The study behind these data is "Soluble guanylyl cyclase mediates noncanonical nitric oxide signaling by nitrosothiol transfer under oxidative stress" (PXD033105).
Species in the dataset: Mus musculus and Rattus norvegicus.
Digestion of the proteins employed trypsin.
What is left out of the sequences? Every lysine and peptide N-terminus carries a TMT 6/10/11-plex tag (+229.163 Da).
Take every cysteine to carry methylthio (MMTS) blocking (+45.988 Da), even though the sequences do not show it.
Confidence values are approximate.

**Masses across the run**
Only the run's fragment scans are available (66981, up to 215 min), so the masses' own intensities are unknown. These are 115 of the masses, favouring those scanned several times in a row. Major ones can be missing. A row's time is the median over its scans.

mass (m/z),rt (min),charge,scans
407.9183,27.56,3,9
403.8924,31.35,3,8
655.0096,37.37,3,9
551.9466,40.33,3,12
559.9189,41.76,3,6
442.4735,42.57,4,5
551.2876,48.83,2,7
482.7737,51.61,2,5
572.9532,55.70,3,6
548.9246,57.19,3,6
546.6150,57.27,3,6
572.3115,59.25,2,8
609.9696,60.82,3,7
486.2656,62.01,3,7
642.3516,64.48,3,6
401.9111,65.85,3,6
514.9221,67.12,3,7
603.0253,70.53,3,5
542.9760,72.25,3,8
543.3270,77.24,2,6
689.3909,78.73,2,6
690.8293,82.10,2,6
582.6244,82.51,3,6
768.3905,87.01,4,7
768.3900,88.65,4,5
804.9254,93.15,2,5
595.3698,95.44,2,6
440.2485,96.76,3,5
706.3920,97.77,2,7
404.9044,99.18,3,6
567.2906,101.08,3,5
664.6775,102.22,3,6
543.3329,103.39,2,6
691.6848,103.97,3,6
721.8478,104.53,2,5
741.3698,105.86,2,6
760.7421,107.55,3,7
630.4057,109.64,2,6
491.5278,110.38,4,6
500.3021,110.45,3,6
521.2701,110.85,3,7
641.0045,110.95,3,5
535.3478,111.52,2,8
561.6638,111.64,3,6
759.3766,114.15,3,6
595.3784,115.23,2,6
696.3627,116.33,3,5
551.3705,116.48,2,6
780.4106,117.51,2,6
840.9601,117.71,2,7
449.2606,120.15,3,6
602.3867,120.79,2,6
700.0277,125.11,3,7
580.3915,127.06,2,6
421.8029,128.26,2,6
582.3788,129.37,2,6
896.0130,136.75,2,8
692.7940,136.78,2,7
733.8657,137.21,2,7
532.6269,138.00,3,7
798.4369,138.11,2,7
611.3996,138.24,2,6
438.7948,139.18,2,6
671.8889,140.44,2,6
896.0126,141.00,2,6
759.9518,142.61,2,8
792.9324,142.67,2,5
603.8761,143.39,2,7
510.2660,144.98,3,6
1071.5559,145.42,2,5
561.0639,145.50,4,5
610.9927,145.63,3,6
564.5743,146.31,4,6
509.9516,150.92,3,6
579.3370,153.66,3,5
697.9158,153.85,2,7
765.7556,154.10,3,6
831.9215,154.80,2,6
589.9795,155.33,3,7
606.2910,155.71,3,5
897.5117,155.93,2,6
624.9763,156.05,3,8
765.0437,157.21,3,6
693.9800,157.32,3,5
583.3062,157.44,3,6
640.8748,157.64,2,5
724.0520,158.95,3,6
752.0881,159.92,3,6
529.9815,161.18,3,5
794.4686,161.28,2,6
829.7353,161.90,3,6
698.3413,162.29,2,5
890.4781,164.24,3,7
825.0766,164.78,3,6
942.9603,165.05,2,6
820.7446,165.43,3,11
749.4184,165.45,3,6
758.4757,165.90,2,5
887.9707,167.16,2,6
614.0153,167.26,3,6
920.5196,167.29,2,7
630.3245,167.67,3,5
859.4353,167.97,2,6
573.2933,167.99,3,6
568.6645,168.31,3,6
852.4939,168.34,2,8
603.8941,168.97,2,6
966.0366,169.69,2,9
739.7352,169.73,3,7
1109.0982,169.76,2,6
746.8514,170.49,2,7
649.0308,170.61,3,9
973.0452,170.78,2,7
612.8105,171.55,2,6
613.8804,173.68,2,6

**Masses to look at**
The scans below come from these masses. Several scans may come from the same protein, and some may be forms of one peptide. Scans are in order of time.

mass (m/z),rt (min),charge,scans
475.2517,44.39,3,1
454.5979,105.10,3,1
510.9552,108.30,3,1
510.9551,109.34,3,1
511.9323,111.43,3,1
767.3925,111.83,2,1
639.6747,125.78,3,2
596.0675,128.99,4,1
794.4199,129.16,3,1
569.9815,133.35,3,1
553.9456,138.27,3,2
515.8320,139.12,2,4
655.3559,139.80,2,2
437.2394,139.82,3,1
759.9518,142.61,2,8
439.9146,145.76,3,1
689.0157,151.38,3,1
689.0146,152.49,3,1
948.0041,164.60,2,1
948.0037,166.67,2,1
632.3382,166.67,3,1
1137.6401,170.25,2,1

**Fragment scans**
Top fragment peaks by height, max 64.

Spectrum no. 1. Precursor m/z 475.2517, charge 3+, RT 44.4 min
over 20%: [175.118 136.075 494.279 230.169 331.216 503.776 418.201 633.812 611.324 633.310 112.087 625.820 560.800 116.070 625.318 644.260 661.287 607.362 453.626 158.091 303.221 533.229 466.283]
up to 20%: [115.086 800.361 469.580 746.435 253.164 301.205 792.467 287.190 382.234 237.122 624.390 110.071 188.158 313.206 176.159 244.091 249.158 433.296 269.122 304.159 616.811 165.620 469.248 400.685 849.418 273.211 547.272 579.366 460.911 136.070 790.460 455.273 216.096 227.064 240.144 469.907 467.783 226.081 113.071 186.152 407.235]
Sequence: TYIRQDNER
How sure: very high
Interpreted peaks: y1 at 175.118; y2 at 304.159; y3 at 418.201; y4 at 533.229; y5 at 661.287; y8++ at 547.272; b1 at 331.216; b2 at 494.279; b3 at 607.362; b4++ at 382.234; b6++ at 503.776; b7++ at 560.800; b8++ at 625.318; y1-NH3 at 158.091; y5-NH3 at 644.260; y6-NH3 at 800.361; y6-NH3++ at 400.685; b4-NH3 at 746.435; b8-NH3++ at 616.811; a1 at 303.221; a2 at 466.283; a3 at 579.366; parent-H2O+++ at 469.248; parent-NH3+++ at 469.580; int. QD-CO at 216.096; int. QD at 244.091; immonium R-NH3 at 112.087; immonium Y at 136.075; intact tag at 230.169; b8++ iso1 at 625.820

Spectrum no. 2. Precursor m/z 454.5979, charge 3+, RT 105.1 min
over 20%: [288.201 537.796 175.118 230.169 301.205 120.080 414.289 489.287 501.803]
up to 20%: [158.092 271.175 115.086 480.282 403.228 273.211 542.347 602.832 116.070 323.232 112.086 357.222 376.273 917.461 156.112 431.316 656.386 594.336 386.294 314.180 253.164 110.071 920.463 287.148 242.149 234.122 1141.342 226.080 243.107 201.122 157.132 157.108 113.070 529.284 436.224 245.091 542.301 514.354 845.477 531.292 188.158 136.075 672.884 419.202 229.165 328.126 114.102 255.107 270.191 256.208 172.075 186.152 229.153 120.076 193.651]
Sequence: ALQNFRDLR
How sure: very high
Interpreted peaks: y1 at 175.118; y2 at 288.201; y3 at 403.228; y8++ at 531.292; b1 at 301.205; b2 at 414.289; b3 at 542.347; b4 at 656.386; b6++ at 480.282; b7++ at 537.796; b8++ at 594.336; y1-H2O at 157.108; y1-NH3 at 158.092; y2-H2O at 270.191; y2-NH3 at 271.175; y4-NH3 at 542.301; b7-NH3++ at 529.284; a1 at 273.211; a2 at 386.294; a3 at 514.354; int. LQ at 242.149; int. QN at 243.107; int. FRD at 419.202; immonium R-NH3 at 112.086; immonium F at 120.080; intact tag at 230.169

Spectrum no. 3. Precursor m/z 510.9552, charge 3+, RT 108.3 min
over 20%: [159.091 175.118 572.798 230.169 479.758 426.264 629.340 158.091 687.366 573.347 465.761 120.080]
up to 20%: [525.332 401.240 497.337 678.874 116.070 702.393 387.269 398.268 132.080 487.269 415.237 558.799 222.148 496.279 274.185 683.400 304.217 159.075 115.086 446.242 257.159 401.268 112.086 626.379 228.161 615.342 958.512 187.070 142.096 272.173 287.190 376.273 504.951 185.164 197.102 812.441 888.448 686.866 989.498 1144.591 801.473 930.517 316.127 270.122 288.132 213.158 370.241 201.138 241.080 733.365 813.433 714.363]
Sequence: GRVTGEEWLVR
How sure: very high
Interpreted peaks: y1 at 175.118; y2 at 274.185; y3 at 387.269; y4 at 573.347; y5 at 702.393; y7 at 888.448; y8 at 989.498; b1 at 287.190; b2++ at 222.148; b6++ at 415.237; b7 at 958.512; b7++ at 479.758; b8 at 1144.591; b8++ at 572.798; b9++ at 629.340; b10++ at 678.874; y1-NH3 at 158.091; y2-NH3 at 257.159; y3-NH3 at 370.241; b2-NH3 at 426.264; b3-NH3 at 525.332; b4-NH3 at 626.379; b5-NH3 at 683.400; b6-NH3 at 812.441; a7 at 930.517; parent-H2O+++ at 504.951; int. TG at 159.075; int. LV-CO at 185.164; int. GE at 187.070; int. LV at 213.158; int. EW-CO at 288.132; int. EW at 316.127; immonium R-NH3 at 112.086; immonium W at 159.091; intact tag at 230.169

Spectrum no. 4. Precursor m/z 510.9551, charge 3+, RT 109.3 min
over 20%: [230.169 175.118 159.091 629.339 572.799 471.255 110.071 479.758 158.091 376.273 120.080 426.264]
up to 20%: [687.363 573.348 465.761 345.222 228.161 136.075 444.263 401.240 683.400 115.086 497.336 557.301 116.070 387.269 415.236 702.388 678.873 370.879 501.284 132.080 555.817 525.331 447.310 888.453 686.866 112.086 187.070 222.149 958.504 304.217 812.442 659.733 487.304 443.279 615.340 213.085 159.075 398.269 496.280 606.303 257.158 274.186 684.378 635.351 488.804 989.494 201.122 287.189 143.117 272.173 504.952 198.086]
The same precursor as scan 3. Recurring here: scan 3's b10++, y1, y2, y3, y4, y5, y7 and y8.
Sequence: GRVTGEEWLVR
How sure: very high
Interpreted peaks: y1 at 175.118; y2 at 274.186; y3 at 387.269; y4 at 573.348; y5 at 702.388; y7 at 888.453; y8 at 989.494; b1 at 287.189; b2++ at 222.149; b6++ at 415.236; b7 at 958.504; b7++ at 479.758; b8++ at 572.799; b9++ at 629.339; b10++ at 678.873; y1-NH3 at 158.091; y2-NH3 at 257.158; y5-H2O at 684.378; b2-NH3 at 426.264; b3-NH3 at 525.331; b5-NH3 at 683.400; b6-NH3 at 812.442; parent-H2O+++ at 504.952; int. TG at 159.075; int. GE at 187.070; int. VT at 201.122; immonium R-NH3 at 112.086; immonium W at 159.091; intact tag at 230.169

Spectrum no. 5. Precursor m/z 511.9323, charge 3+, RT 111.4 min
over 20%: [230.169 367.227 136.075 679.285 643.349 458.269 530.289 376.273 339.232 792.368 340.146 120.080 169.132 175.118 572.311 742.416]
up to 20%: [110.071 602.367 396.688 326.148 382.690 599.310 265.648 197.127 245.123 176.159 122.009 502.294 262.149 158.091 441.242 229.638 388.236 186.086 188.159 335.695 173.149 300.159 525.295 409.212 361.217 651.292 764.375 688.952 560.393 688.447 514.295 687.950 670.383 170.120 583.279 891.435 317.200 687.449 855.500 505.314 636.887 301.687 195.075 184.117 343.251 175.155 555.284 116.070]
Sequence: HYCIVANPVSR
How sure: very high
Interpreted peaks: y1 at 175.118; y2 at 262.149; y3 at 361.217; y4 at 458.269; y4++ at 229.638; y5 at 572.311; y6 at 643.349; y7 at 742.416; y8 at 855.500; b1 at 367.227; b1++ at 184.117; b2 at 530.289; b2++ at 265.648; b3 at 679.285; b3++ at 340.146; b4 at 792.368; b4++ at 396.688; b5 at 891.435; y1-NH3 at 158.091; y2-NH3 at 245.123; y4-NH3 at 441.242; y5-NH3 at 555.284; a1 at 339.232; a2 at 502.294; a3 at 651.292; a4 at 764.375; int. PV-CO at 169.132; int. AN at 186.086; int. PV at 197.127; immonium H at 110.071; immonium Y at 136.075; intact tag at 230.169

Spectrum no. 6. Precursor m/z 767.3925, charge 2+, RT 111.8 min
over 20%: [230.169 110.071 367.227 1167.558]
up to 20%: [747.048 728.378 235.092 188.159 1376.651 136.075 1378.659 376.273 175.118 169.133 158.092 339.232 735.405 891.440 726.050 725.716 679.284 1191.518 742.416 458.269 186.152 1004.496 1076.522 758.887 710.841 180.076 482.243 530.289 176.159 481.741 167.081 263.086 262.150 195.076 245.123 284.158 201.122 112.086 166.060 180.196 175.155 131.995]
Same neutral mass as scan 5, at another charge and at about the same time. The peaks in common include scan 5's b1, b2, b3, b5, y1, y2, y4 and y7.
Sequence: HYCIVANPVSR
How sure: very high
Interpreted peaks: y1 at 175.118; y2 at 262.150; y4 at 458.269; y7 at 742.416; y9 at 1004.496; y10 at 1167.558; b1 at 367.227; b2 at 530.289; b3 at 679.284; b5 at 891.440; b6++ at 481.741; b7 at 1076.522; y1-NH3 at 158.092; y2-NH3 at 245.123; a1 at 339.232; int. PVS at 284.158; immonium H at 110.071; immonium R-NH3 at 112.086; immonium Y at 136.075; intact tag at 230.169; b6++ iso1 at 482.243

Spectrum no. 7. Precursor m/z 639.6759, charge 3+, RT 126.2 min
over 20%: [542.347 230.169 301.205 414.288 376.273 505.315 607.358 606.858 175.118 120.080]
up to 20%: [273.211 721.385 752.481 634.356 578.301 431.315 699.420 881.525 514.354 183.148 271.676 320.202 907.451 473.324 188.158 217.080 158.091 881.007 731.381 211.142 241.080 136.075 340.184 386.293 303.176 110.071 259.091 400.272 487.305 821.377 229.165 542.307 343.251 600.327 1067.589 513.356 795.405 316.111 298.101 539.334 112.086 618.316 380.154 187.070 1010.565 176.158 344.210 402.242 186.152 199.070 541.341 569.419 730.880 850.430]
Sequence: ALQPLEEGESEEK
How sure: very high
Interpreted peaks: y1 at 376.273; y2 at 505.315; y3 at 634.356; y4 at 721.385; y5 at 850.430; y6 at 907.451; b1 at 301.205; b2 at 414.288; b3 at 542.347; b5 at 752.481; b6 at 881.525; b7 at 1010.565; b8 at 1067.589; y2-H2O at 487.305; a1 at 273.211; a2 at 386.293; a3 at 514.354; int. PL-CO at 183.148; int. EG at 187.070; int. ES-H2O at 199.070; int. PL at 211.142; int. ES at 217.080; int. EE-H2O at 241.080; int. EE at 259.091; int. EEG-H2O at 298.101; int. EEG at 316.111; int. PLE at 340.184; intact tag at 230.169

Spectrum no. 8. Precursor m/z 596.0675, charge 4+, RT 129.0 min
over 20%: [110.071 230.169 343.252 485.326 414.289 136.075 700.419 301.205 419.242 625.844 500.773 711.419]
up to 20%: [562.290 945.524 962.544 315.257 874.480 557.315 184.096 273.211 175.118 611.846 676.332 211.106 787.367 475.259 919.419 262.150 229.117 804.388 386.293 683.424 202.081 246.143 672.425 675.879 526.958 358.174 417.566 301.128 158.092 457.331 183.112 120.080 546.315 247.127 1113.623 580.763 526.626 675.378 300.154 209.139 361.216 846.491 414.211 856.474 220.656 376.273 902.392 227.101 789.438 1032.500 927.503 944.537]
Sequence: IPPYHYIHVLDQNSNVSR
How sure: very high
Interpreted peaks: y1 at 175.118; y2 at 262.150; y3 at 361.216; y4 at 475.259; y5 at 562.290; y6 at 676.332; y7 at 804.388; y8 at 919.419; y9 at 1032.500; b1 at 343.252; b4 at 700.419; b5++ at 419.242; b6++ at 500.773; b7 at 1113.623; b7++ at 557.315; b8++ at 625.844; b8+++ at 417.566; b9++ at 675.378; b11++ at 789.438; b11+++ at 526.626; y1-NH3 at 158.092; y7-NH3 at 787.367; y8-NH3 at 902.392; a1 at 315.257; a4 at 672.425; int. NS at 202.081; int. LD at 229.117; int. YH at 301.128; int. PPY at 358.174; int. HYI at 414.211; immonium H at 110.071; immonium Y at 136.075; intact tag at 230.169; b11+++ iso1 at 526.958; b9++ iso1 at 675.879

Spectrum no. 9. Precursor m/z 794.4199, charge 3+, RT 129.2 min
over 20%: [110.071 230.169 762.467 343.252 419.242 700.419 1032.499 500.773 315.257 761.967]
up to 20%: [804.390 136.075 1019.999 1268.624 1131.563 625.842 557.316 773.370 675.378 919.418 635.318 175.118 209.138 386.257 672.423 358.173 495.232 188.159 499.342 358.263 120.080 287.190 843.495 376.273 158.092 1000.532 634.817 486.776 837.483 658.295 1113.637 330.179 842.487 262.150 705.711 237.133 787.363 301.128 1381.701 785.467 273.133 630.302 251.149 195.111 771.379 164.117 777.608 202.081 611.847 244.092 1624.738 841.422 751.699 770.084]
The same neutral mass as scan 8, in a different charge state and at about the same time. The peaks in common include that scan's b7++, b8++, b9++, y1, y2, y7, y8 and y9.
Sequence: IPPYHYIHVLDQNSNVSR
How sure: very high
Interpreted peaks: y1 at 175.118; y2 at 262.150; y7 at 804.390; y8 at 919.418; y9 at 1032.499; y10 at 1131.563; y11 at 1268.624; y11++ at 634.817; y12 at 1381.701; y14++ at 841.422; y17++ at 1019.999; b1 at 343.252; b4 at 700.419; b5 at 837.483; b5++ at 419.242; b6 at 1000.532; b6++ at 500.773; b7++ at 557.316; b8++ at 625.842; b9++ at 675.378; y1-NH3 at 158.092; y5-NH3++ at 273.133; y7-NH3 at 787.363; a1 at 315.257; a4 at 672.423; int. PP at 195.111; int. NS at 202.081; int. HV-CO at 209.138; int. HV at 237.133; int. DQ at 244.092; int. IH at 251.149; int. YH at 301.128; int. PPY at 358.173; int. PPYH at 495.232; int. PPYHY at 658.295; int. PPYHYI at 771.379; immonium H at 110.071; immonium Y at 136.075; intact tag at 230.169

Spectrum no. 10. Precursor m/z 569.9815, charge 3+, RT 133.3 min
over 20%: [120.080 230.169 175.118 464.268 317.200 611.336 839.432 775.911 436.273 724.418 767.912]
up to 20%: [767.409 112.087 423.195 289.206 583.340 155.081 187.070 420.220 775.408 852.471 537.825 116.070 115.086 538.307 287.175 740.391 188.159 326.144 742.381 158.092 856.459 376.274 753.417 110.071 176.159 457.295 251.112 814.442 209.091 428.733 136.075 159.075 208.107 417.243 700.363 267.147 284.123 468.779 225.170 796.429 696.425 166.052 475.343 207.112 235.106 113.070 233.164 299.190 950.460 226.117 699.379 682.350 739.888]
Sequence: SFFLQPGERLER
How sure: very high
Interpreted peaks: y1 at 175.118; y3 at 417.243; y4++ at 287.175; y7 at 856.459; y7++ at 428.733; b1 at 317.200; b2 at 464.268; b3 at 611.336; b4 at 724.418; b5 at 852.471; b11++ at 767.409; y1-NH3 at 158.092; y6-NH3 at 742.381; y7-NH3 at 839.432; y7-NH3++ at 420.220; a1 at 289.206; a2 at 436.273; a3 at 583.340; a4 at 696.425; int. PG at 155.081; int. GE-CO at 159.075; int. GE at 187.070; int. QP at 226.117; int. PGE at 284.123; int. PGERLE at 682.350; immonium R-NH3 at 112.087; immonium F at 120.080; intact tag at 230.169; b11++ iso1 at 767.912

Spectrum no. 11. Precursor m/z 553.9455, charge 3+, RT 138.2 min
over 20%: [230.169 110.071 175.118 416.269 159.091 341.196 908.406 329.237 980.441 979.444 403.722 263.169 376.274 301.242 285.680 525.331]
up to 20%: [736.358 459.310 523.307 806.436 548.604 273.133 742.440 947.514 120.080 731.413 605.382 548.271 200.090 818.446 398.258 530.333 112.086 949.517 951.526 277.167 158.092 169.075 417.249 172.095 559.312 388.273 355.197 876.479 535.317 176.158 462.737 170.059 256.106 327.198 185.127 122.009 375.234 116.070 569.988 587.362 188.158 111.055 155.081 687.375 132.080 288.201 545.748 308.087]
Sequence: VSHQAGDCWLIR
How sure: very high
Interpreted peaks: y1 at 175.118; y2 at 288.201; y4 at 587.362; y5 at 736.358; y7 at 908.406; y8 at 979.444; b1 at 329.237; b2 at 416.269; b3++ at 277.167; b4++ at 341.196; b7++ at 462.737; y1-NH3 at 158.092; b2-H2O at 398.258; b3-H2O at 535.317; a1 at 301.242; a2 at 388.273; a3 at 525.331; parent-NH3+++ at 548.271; immonium H at 110.071; immonium R-NH3 at 112.086; immonium W at 159.091; intact tag at 230.169; parent-NH3+++ iso1 at 548.604; y8 iso1 at 980.441

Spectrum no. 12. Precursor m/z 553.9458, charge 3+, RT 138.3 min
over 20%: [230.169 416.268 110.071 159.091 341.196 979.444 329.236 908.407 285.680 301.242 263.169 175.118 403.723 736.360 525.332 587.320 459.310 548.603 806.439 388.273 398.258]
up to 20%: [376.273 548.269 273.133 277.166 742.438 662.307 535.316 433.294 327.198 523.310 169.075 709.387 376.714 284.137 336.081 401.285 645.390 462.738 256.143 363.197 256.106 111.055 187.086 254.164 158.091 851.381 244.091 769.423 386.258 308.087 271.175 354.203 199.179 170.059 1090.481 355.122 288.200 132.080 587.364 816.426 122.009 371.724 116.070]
Same precursor as scan 11 and at about the same time. The peaks in common include scan 11's b4++, b7++, y1, y2, y4, y5, y7 and y8.
Sequence: VSHQAGDCWLIR
How sure: very high
Interpreted peaks: y1 at 175.118; y2 at 288.200; y3 at 401.285; y4 at 587.364; y5 at 736.360; y6 at 851.381; y7 at 908.407; y8 at 979.444; b1 at 329.236; b2 at 416.268; b3++ at 277.166; b4++ at 341.196; b5++ at 376.714; b7++ at 462.738; y1-NH3 at 158.091; y2-NH3 at 271.175; y9-NH3 at 1090.481; b2-H2O at 398.258; b3-H2O at 535.316; a1 at 301.242; a2 at 388.273; a3 at 525.332; parent-NH3+++ at 548.269; int. AGD at 244.091; int. CW-CO at 308.087; int. CW at 336.081; immonium H at 110.071; immonium W at 159.091; intact tag at 230.169; parent-NH3+++ iso1 at 548.603

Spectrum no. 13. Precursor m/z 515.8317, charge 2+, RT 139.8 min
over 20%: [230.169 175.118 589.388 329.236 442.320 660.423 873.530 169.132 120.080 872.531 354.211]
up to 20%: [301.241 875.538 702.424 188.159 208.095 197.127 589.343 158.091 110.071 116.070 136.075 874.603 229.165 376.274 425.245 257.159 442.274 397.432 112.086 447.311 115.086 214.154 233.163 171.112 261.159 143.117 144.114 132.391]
Sequence: VLFAPVR
How sure: very high
Interpreted peaks: y1 at 175.118; y4 at 442.274; y5 at 589.343; y6 at 702.424; b1 at 329.236; b2 at 442.320; b3 at 589.388; b4 at 660.423; y1-NH3 at 158.091; y2-NH3 at 257.159; y3-NH3 at 354.211; y4-NH3 at 425.245; a1 at 301.241; int. PV-CO at 169.132; int. PV at 197.127; int. LF-CO at 233.163; int. LF at 261.159; immonium R-NH3 at 112.086; immonium F at 120.080; intact tag at 230.169

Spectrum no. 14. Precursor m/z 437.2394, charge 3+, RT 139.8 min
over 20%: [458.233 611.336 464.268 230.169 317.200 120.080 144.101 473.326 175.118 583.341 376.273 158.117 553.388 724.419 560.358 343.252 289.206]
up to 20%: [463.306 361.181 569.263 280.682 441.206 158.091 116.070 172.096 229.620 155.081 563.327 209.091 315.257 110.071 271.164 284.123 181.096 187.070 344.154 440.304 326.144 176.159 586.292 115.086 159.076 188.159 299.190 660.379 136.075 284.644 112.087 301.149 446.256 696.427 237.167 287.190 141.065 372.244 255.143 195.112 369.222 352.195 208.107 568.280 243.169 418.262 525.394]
Against scan 10, this peptide measures about 398.23 Da lighter. Recurring here: that scan's b1, b2, b3, b4 and y1. Shifted by that mass, divided by the ion's charge: that scan's y7 to 458.233 (y4 here), y7++ to 229.620 (y4++ here).
Sequence: SFFLQPGER
How sure: very high
Interpreted peaks: y1 at 175.118; y3 at 361.181; y3++ at 181.096; y4 at 458.233; y4++ at 229.620; y5 at 586.292; b1 at 317.200; b2 at 464.268; b3 at 611.336; b4 at 724.419; y1-NH3 at 158.091; y3-NH3 at 344.154; y4-NH3 at 441.206; y5-H2O at 568.280; y5-NH3 at 569.263; y5-H2O++ at 284.644; b2-H2O at 446.256; a1 at 289.206; a3 at 583.341; a4 at 696.427; int. PG at 155.081; int. GE-CO at 159.076; int. GE at 187.070; int. PGE at 284.123; immonium R-NH3 at 112.087; immonium F at 120.080; intact tag at 230.169

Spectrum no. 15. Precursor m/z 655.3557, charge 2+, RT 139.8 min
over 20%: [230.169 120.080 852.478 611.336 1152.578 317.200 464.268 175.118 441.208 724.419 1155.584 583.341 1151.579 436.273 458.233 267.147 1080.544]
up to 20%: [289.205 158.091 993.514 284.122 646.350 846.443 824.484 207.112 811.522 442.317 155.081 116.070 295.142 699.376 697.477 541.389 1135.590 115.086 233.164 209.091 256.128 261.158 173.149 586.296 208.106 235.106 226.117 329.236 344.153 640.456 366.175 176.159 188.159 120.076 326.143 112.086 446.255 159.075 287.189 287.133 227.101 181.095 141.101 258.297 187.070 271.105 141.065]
The same neutral mass as scan 14, in a different charge state and at about the same time. The peaks in common include scan 14's b1, b2, b3, b4, y1, y4 and y5.
Sequence: SFFLQPGER
How sure: very high
Interpreted peaks: y1 at 175.118; y4 at 458.233; y5 at 586.296; y6 at 699.376; y7 at 846.443; y8 at 993.514; b1 at 317.200; b2 at 464.268; b3 at 611.336; b4 at 724.419; b5 at 852.478; b8 at 1135.590; y1-NH3 at 158.091; y2-NH3 at 287.133; y3-NH3 at 344.153; y4-NH3 at 441.208; b2-H2O at 446.255; a1 at 289.205; a2 at 436.273; a3 at 583.341; a5 at 824.484; parent-H2O++ at 646.350; int. PG at 155.081; int. GE-CO at 159.075; int. GE at 187.070; int. QP at 226.117; int. FL-CO at 233.164; int. FL at 261.158; int. FF-CO at 267.147; int. PGE at 284.122; int. FF at 295.142; immonium R-NH3 at 112.086; immonium F at 120.080; intact tag at 230.169

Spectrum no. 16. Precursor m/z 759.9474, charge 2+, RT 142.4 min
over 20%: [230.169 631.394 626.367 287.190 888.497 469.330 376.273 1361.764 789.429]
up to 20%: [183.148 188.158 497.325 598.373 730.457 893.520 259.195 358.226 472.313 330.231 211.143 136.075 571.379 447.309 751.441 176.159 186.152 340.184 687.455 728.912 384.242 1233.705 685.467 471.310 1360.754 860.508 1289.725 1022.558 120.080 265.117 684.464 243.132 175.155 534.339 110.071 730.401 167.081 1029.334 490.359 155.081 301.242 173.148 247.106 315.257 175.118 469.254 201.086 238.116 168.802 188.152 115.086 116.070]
Sequence: GPLEYVPSAK
How sure: very high
Interpreted peaks: y1 at 376.273; y2 at 447.309; y3 at 534.339; y4 at 631.394; y5 at 730.457; y6 at 893.520; y7 at 1022.558; b1 at 287.190; b2 at 384.242; b3 at 497.325; b4 at 626.367; b5 at 789.429; b6 at 888.497; a1 at 259.195; a3 at 469.330; a4 at 598.373; int. PL-CO at 183.148; int. PL at 211.143; int. LE at 243.132; int. PLE at 340.184; immonium Y at 136.075; intact tag at 230.169

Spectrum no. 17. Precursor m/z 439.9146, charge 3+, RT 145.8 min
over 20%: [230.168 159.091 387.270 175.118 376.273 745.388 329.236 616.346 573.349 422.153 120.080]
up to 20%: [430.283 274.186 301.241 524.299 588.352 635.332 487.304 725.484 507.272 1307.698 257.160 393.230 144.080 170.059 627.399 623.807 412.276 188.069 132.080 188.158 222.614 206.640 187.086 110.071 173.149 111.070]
Against scan 4, the neutral mass is about 213.12 Da lighter. Recurring here: that scan's y1, y2, y3 and y4. Moved by the same mass: scan 4's b7 to 745.388 (b5 here).
Sequence: VTGEEWLVR
How sure: very high
Interpreted peaks: y1 at 175.118; y2 at 274.186; y3 at 387.270; y4 at 573.349; b1 at 329.236; b2 at 430.283; b3 at 487.304; b4 at 616.346; b5 at 745.388; y2-NH3 at 257.160; b2-H2O at 412.276; a1 at 301.241; a4 at 588.352; immonium W at 159.091; intact tag at 230.168

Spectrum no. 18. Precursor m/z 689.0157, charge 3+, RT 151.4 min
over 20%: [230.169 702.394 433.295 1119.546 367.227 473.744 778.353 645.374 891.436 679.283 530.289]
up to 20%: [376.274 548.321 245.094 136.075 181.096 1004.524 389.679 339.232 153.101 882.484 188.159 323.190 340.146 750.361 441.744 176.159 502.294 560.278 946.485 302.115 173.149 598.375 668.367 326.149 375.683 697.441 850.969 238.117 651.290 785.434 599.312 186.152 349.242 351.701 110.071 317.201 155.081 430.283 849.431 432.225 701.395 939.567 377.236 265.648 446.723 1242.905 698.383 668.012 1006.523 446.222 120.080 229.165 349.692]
Sequence: HYCVILDPM(ox)GPDGK
How sure: very high
Interpreted peaks: y1 at 376.274; y2 at 433.295; y3 at 548.321; y4 at 645.374; y4++ at 323.190; y5 at 702.394; y5++ at 351.701; y6 at 849.431; y7 at 946.485; y7++ at 473.744; b1 at 367.227; b2 at 530.289; b2++ at 265.648; b3 at 679.283; b3++ at 340.146; b4 at 778.353; b4++ at 389.679; b5 at 891.436; b5++ at 446.222; b6 at 1004.524; b7 at 1119.546; b7++ at 560.278; y6-CH4SO at 785.434; y7-CH4SO at 882.484; y7-CH4SO++ at 441.744; a1 at 339.232; a2 at 502.294; a3 at 651.290; a4 at 750.361; int. GP at 155.081; int. PM(ox) at 245.094; int. PM(ox)G at 302.115; immonium H at 110.071; immonium Y at 136.075; intact tag at 230.169

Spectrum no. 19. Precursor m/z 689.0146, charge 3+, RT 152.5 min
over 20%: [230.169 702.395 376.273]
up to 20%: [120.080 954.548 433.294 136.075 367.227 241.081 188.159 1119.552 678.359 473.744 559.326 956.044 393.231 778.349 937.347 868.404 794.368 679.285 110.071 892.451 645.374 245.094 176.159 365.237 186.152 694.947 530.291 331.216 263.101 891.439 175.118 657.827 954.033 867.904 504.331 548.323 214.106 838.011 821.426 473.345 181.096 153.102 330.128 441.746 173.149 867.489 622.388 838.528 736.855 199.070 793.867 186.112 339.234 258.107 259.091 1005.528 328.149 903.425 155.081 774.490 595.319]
Same precursor as scan 18. Shared peaks include scan 18's b5, b7, y1, y2, y3, y4, y5 and y7++.
Sequence: HYCVILDPM(ox)GPDGK
How sure: very high
Interpreted peaks: y1 at 376.273; y2 at 433.294; y3 at 548.323; y4 at 645.374; y5 at 702.395; y7++ at 473.744; b1 at 367.227; b2 at 530.291; b3 at 679.285; b4 at 778.349; b5 at 891.439; b7 at 1119.552; y7-CH4SO++ at 441.746; a1 at 339.234; immonium H at 110.071; immonium Y at 136.075; intact tag at 230.169

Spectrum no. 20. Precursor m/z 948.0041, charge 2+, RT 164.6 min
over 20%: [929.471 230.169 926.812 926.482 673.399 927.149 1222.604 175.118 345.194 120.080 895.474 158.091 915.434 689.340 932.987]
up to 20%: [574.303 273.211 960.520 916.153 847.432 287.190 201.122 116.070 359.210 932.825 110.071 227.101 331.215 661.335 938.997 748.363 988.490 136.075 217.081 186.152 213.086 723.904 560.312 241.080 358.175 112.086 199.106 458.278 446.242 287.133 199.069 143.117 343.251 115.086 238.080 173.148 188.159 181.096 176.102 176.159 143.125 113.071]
Sequence: DTQSSVLFDITGQVR
How sure: very high
Interpreted peaks: y1 at 175.118; y5 at 560.312; y6 at 673.399; b1 at 345.194; b2 at 446.242; b3 at 574.303; b4 at 661.335; b5 at 748.363; b6 at 847.432; b7 at 960.520; b9 at 1222.604; y1-NH3 at 158.091; parent-H2O++ at 938.997; int. TGQ at 287.133; immonium R-NH3 at 112.086; immonium F at 120.080; intact tag at 230.169

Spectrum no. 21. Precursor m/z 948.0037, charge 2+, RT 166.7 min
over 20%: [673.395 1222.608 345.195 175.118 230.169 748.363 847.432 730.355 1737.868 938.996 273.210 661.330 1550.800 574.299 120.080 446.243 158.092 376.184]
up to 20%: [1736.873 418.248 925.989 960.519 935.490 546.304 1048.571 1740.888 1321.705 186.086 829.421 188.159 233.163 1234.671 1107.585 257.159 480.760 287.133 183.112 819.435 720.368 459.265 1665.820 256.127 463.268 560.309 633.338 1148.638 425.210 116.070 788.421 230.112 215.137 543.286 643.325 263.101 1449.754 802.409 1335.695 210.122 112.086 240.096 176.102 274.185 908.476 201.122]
The same precursor as scan 20, but 2 min later. Shared peaks include scan 20's b4, b5, b6, b7, b9, y1, y5 and y6.
Sequence: DTQSSVLFDITGQVR
How sure: very high
Interpreted peaks: y1 at 175.118; y2 at 274.185; y4 at 459.265; y5 at 560.309; y6 at 673.395; y7 at 788.421; y8 at 935.490; y9 at 1048.571; y11 at 1234.671; y12 at 1321.705; y13 at 1449.754; y14 at 1550.800; b1 at 345.195; b2 at 446.243; b3 at 574.299; b4 at 661.330; b5 at 748.363; b6 at 847.432; b7 at 960.519; b8 at 1107.585; b9 at 1222.608; b10 at 1335.695; y1-NH3 at 158.092; y2-NH3 at 257.159; y5-NH3 at 543.286; b4-H2O at 643.325; b5-H2O at 730.355; b6-H2O at 829.421; a2 at 418.248; a3 at 546.304; a4 at 633.338; a5 at 720.368; a6 at 819.435; parent-H2O++ at 938.996; int. GQ at 186.086; int. IT at 215.137; int. TQ at 230.112; int. FD at 263.101; int. TGQ at 287.133; int. LFD at 376.184; immonium R-NH3 at 112.086; immonium F at 120.080; intact tag at 230.169

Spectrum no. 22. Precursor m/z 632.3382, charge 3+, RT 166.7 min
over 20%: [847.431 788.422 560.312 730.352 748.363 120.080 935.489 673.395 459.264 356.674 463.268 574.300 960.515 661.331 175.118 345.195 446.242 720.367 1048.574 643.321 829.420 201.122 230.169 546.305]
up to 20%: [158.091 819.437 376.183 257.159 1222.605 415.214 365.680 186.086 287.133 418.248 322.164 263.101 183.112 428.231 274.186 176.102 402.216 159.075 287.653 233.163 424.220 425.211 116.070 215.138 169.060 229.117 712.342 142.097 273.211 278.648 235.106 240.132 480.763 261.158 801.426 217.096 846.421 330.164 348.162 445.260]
The same neutral mass as scan 21, at another charge and at about the same time. Shared peaks include that scan's y1, y2, y4, y5, y6, y7, y8 and y9.
Sequence: DTQSSVLFDITGQVR
How sure: very high
Interpreted peaks: y1 at 175.118; y2 at 274.186; y4 at 459.264; y5 at 560.312; y6 at 673.395; y7 at 788.422; y8 at 935.489; y9 at 1048.574; b1 at 345.195; b2 at 446.242; b3 at 574.300; b4 at 661.331; b5 at 748.363; b6 at 847.431; b7 at 960.515; b9 at 1222.605; y1-NH3 at 158.091; y2-NH3 at 257.159; b2-H2O at 428.231; b4-H2O at 643.321; b5-H2O at 730.352; b6-H2O at 829.420; a2 at 418.248; a3 at 546.305; a5 at 720.367; a6 at 819.437; int. TG at 159.075; int. GQ at 186.086; int. DI-CO at 201.122; int. IT at 215.138; int. DI at 229.117; int. LF-CO at 233.163; int. FD-CO at 235.106; int. LF at 261.158; int. FD at 263.101; int. TGQ at 287.133; int. DIT at 330.164; int. LFD at 376.183; immonium F at 120.080; intact tag at 230.169

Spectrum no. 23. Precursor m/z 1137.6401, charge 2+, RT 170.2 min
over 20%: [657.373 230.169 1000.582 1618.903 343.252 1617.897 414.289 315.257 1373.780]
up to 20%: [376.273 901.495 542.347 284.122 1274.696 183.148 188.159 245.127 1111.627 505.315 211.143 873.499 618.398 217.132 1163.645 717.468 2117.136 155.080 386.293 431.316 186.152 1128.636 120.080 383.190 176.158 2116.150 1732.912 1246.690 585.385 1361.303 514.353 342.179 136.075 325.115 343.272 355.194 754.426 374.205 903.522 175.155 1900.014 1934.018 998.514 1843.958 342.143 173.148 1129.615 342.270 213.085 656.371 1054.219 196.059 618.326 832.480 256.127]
Sequence: LAQDPFPLYPGEVLEK
How sure: very high
Interpreted peaks: y1 at 376.273; y2 at 505.315; y3 at 618.398; y4 at 717.468; y6 at 903.522; y7 at 1000.582; y8 at 1163.645; y10 at 1373.780; y12 at 1617.897; y13 at 1732.912; b1 at 343.252; b2 at 414.289; b3 at 542.347; b4 at 657.373; b5 at 754.426; b6 at 901.495; b8 at 1111.627; b9 at 1274.696; y14-NH3 at 1843.958; a1 at 315.257; a2 at 386.293; a3 at 514.353; a6 at 873.499; a9 at 1246.690; parent-H2O++ at 1128.636; int. PG at 155.080; int. PL-CO at 183.148; int. PL at 211.143; int. DP at 213.085; int. PF-CO at 217.132; int. PF at 245.127; int. PGE at 284.122; int. PFP at 342.179; int. PLY at 374.205; int. PGEV at 383.190; int. PFPLY at 618.326; immonium F at 120.080; immonium Y at 136.075; intact tag at 230.169; y12 iso1 at 1618.903

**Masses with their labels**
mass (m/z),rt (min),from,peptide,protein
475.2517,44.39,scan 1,TYIRQDNER,Mvp
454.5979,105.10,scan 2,ALQNFRDLR,Mvp
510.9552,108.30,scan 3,GRVTGEEWLVR,Mvp
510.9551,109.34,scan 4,GRVTGEEWLVR,Mvp
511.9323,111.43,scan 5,HYCIVANPVSR,Mvp
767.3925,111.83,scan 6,HYCIVANPVSR,Mvp
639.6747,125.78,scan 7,ALQPLEEGESEEK,Mvp
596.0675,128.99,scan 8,IPPYHYIHVLDQNSNVSR,Mvp
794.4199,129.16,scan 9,IPPYHYIHVLDQNSNVSR,Mvp
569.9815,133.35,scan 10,SFFLQPGERLER,Mvp
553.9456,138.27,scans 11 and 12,VSHQAGDCWLIR,Mvp
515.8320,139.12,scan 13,VLFAPVR,Mvp
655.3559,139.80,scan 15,SFFLQPGER,Mvp
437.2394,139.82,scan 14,SFFLQPGER,Mvp
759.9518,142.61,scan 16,GPLEYVPSAK,Mvp
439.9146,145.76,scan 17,VTGEEWLVR,Mvp
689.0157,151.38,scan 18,HYCVILDPM(ox)GPDGK,Mvp
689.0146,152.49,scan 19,HYCVILDPM(ox)GPDGK,Mvp
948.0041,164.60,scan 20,DTQSSVLFDITGQVR,Mvp
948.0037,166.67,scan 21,DTQSSVLFDITGQVR,Mvp
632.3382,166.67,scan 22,DTQSSVLFDITGQVR,Mvp
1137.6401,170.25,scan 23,LAQDPFPLYPGEVLEK,Mvp

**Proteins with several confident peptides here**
- Scans 1, 2, 3, 4, 5, 6, 7, 8, 9, 10, 11, 12, 13, 14, 15, 16, 17, 18, 19, 20, 21, 22 and 23: 15 peptides of Major vault protein (Mvp, Q62667, Rattus norvegicus). These scans cover residues 10-27, 34-49, 57-82, 92-107, 189-199, 231-239, 280-293, 307-318 and 336-370 of its 861 residues.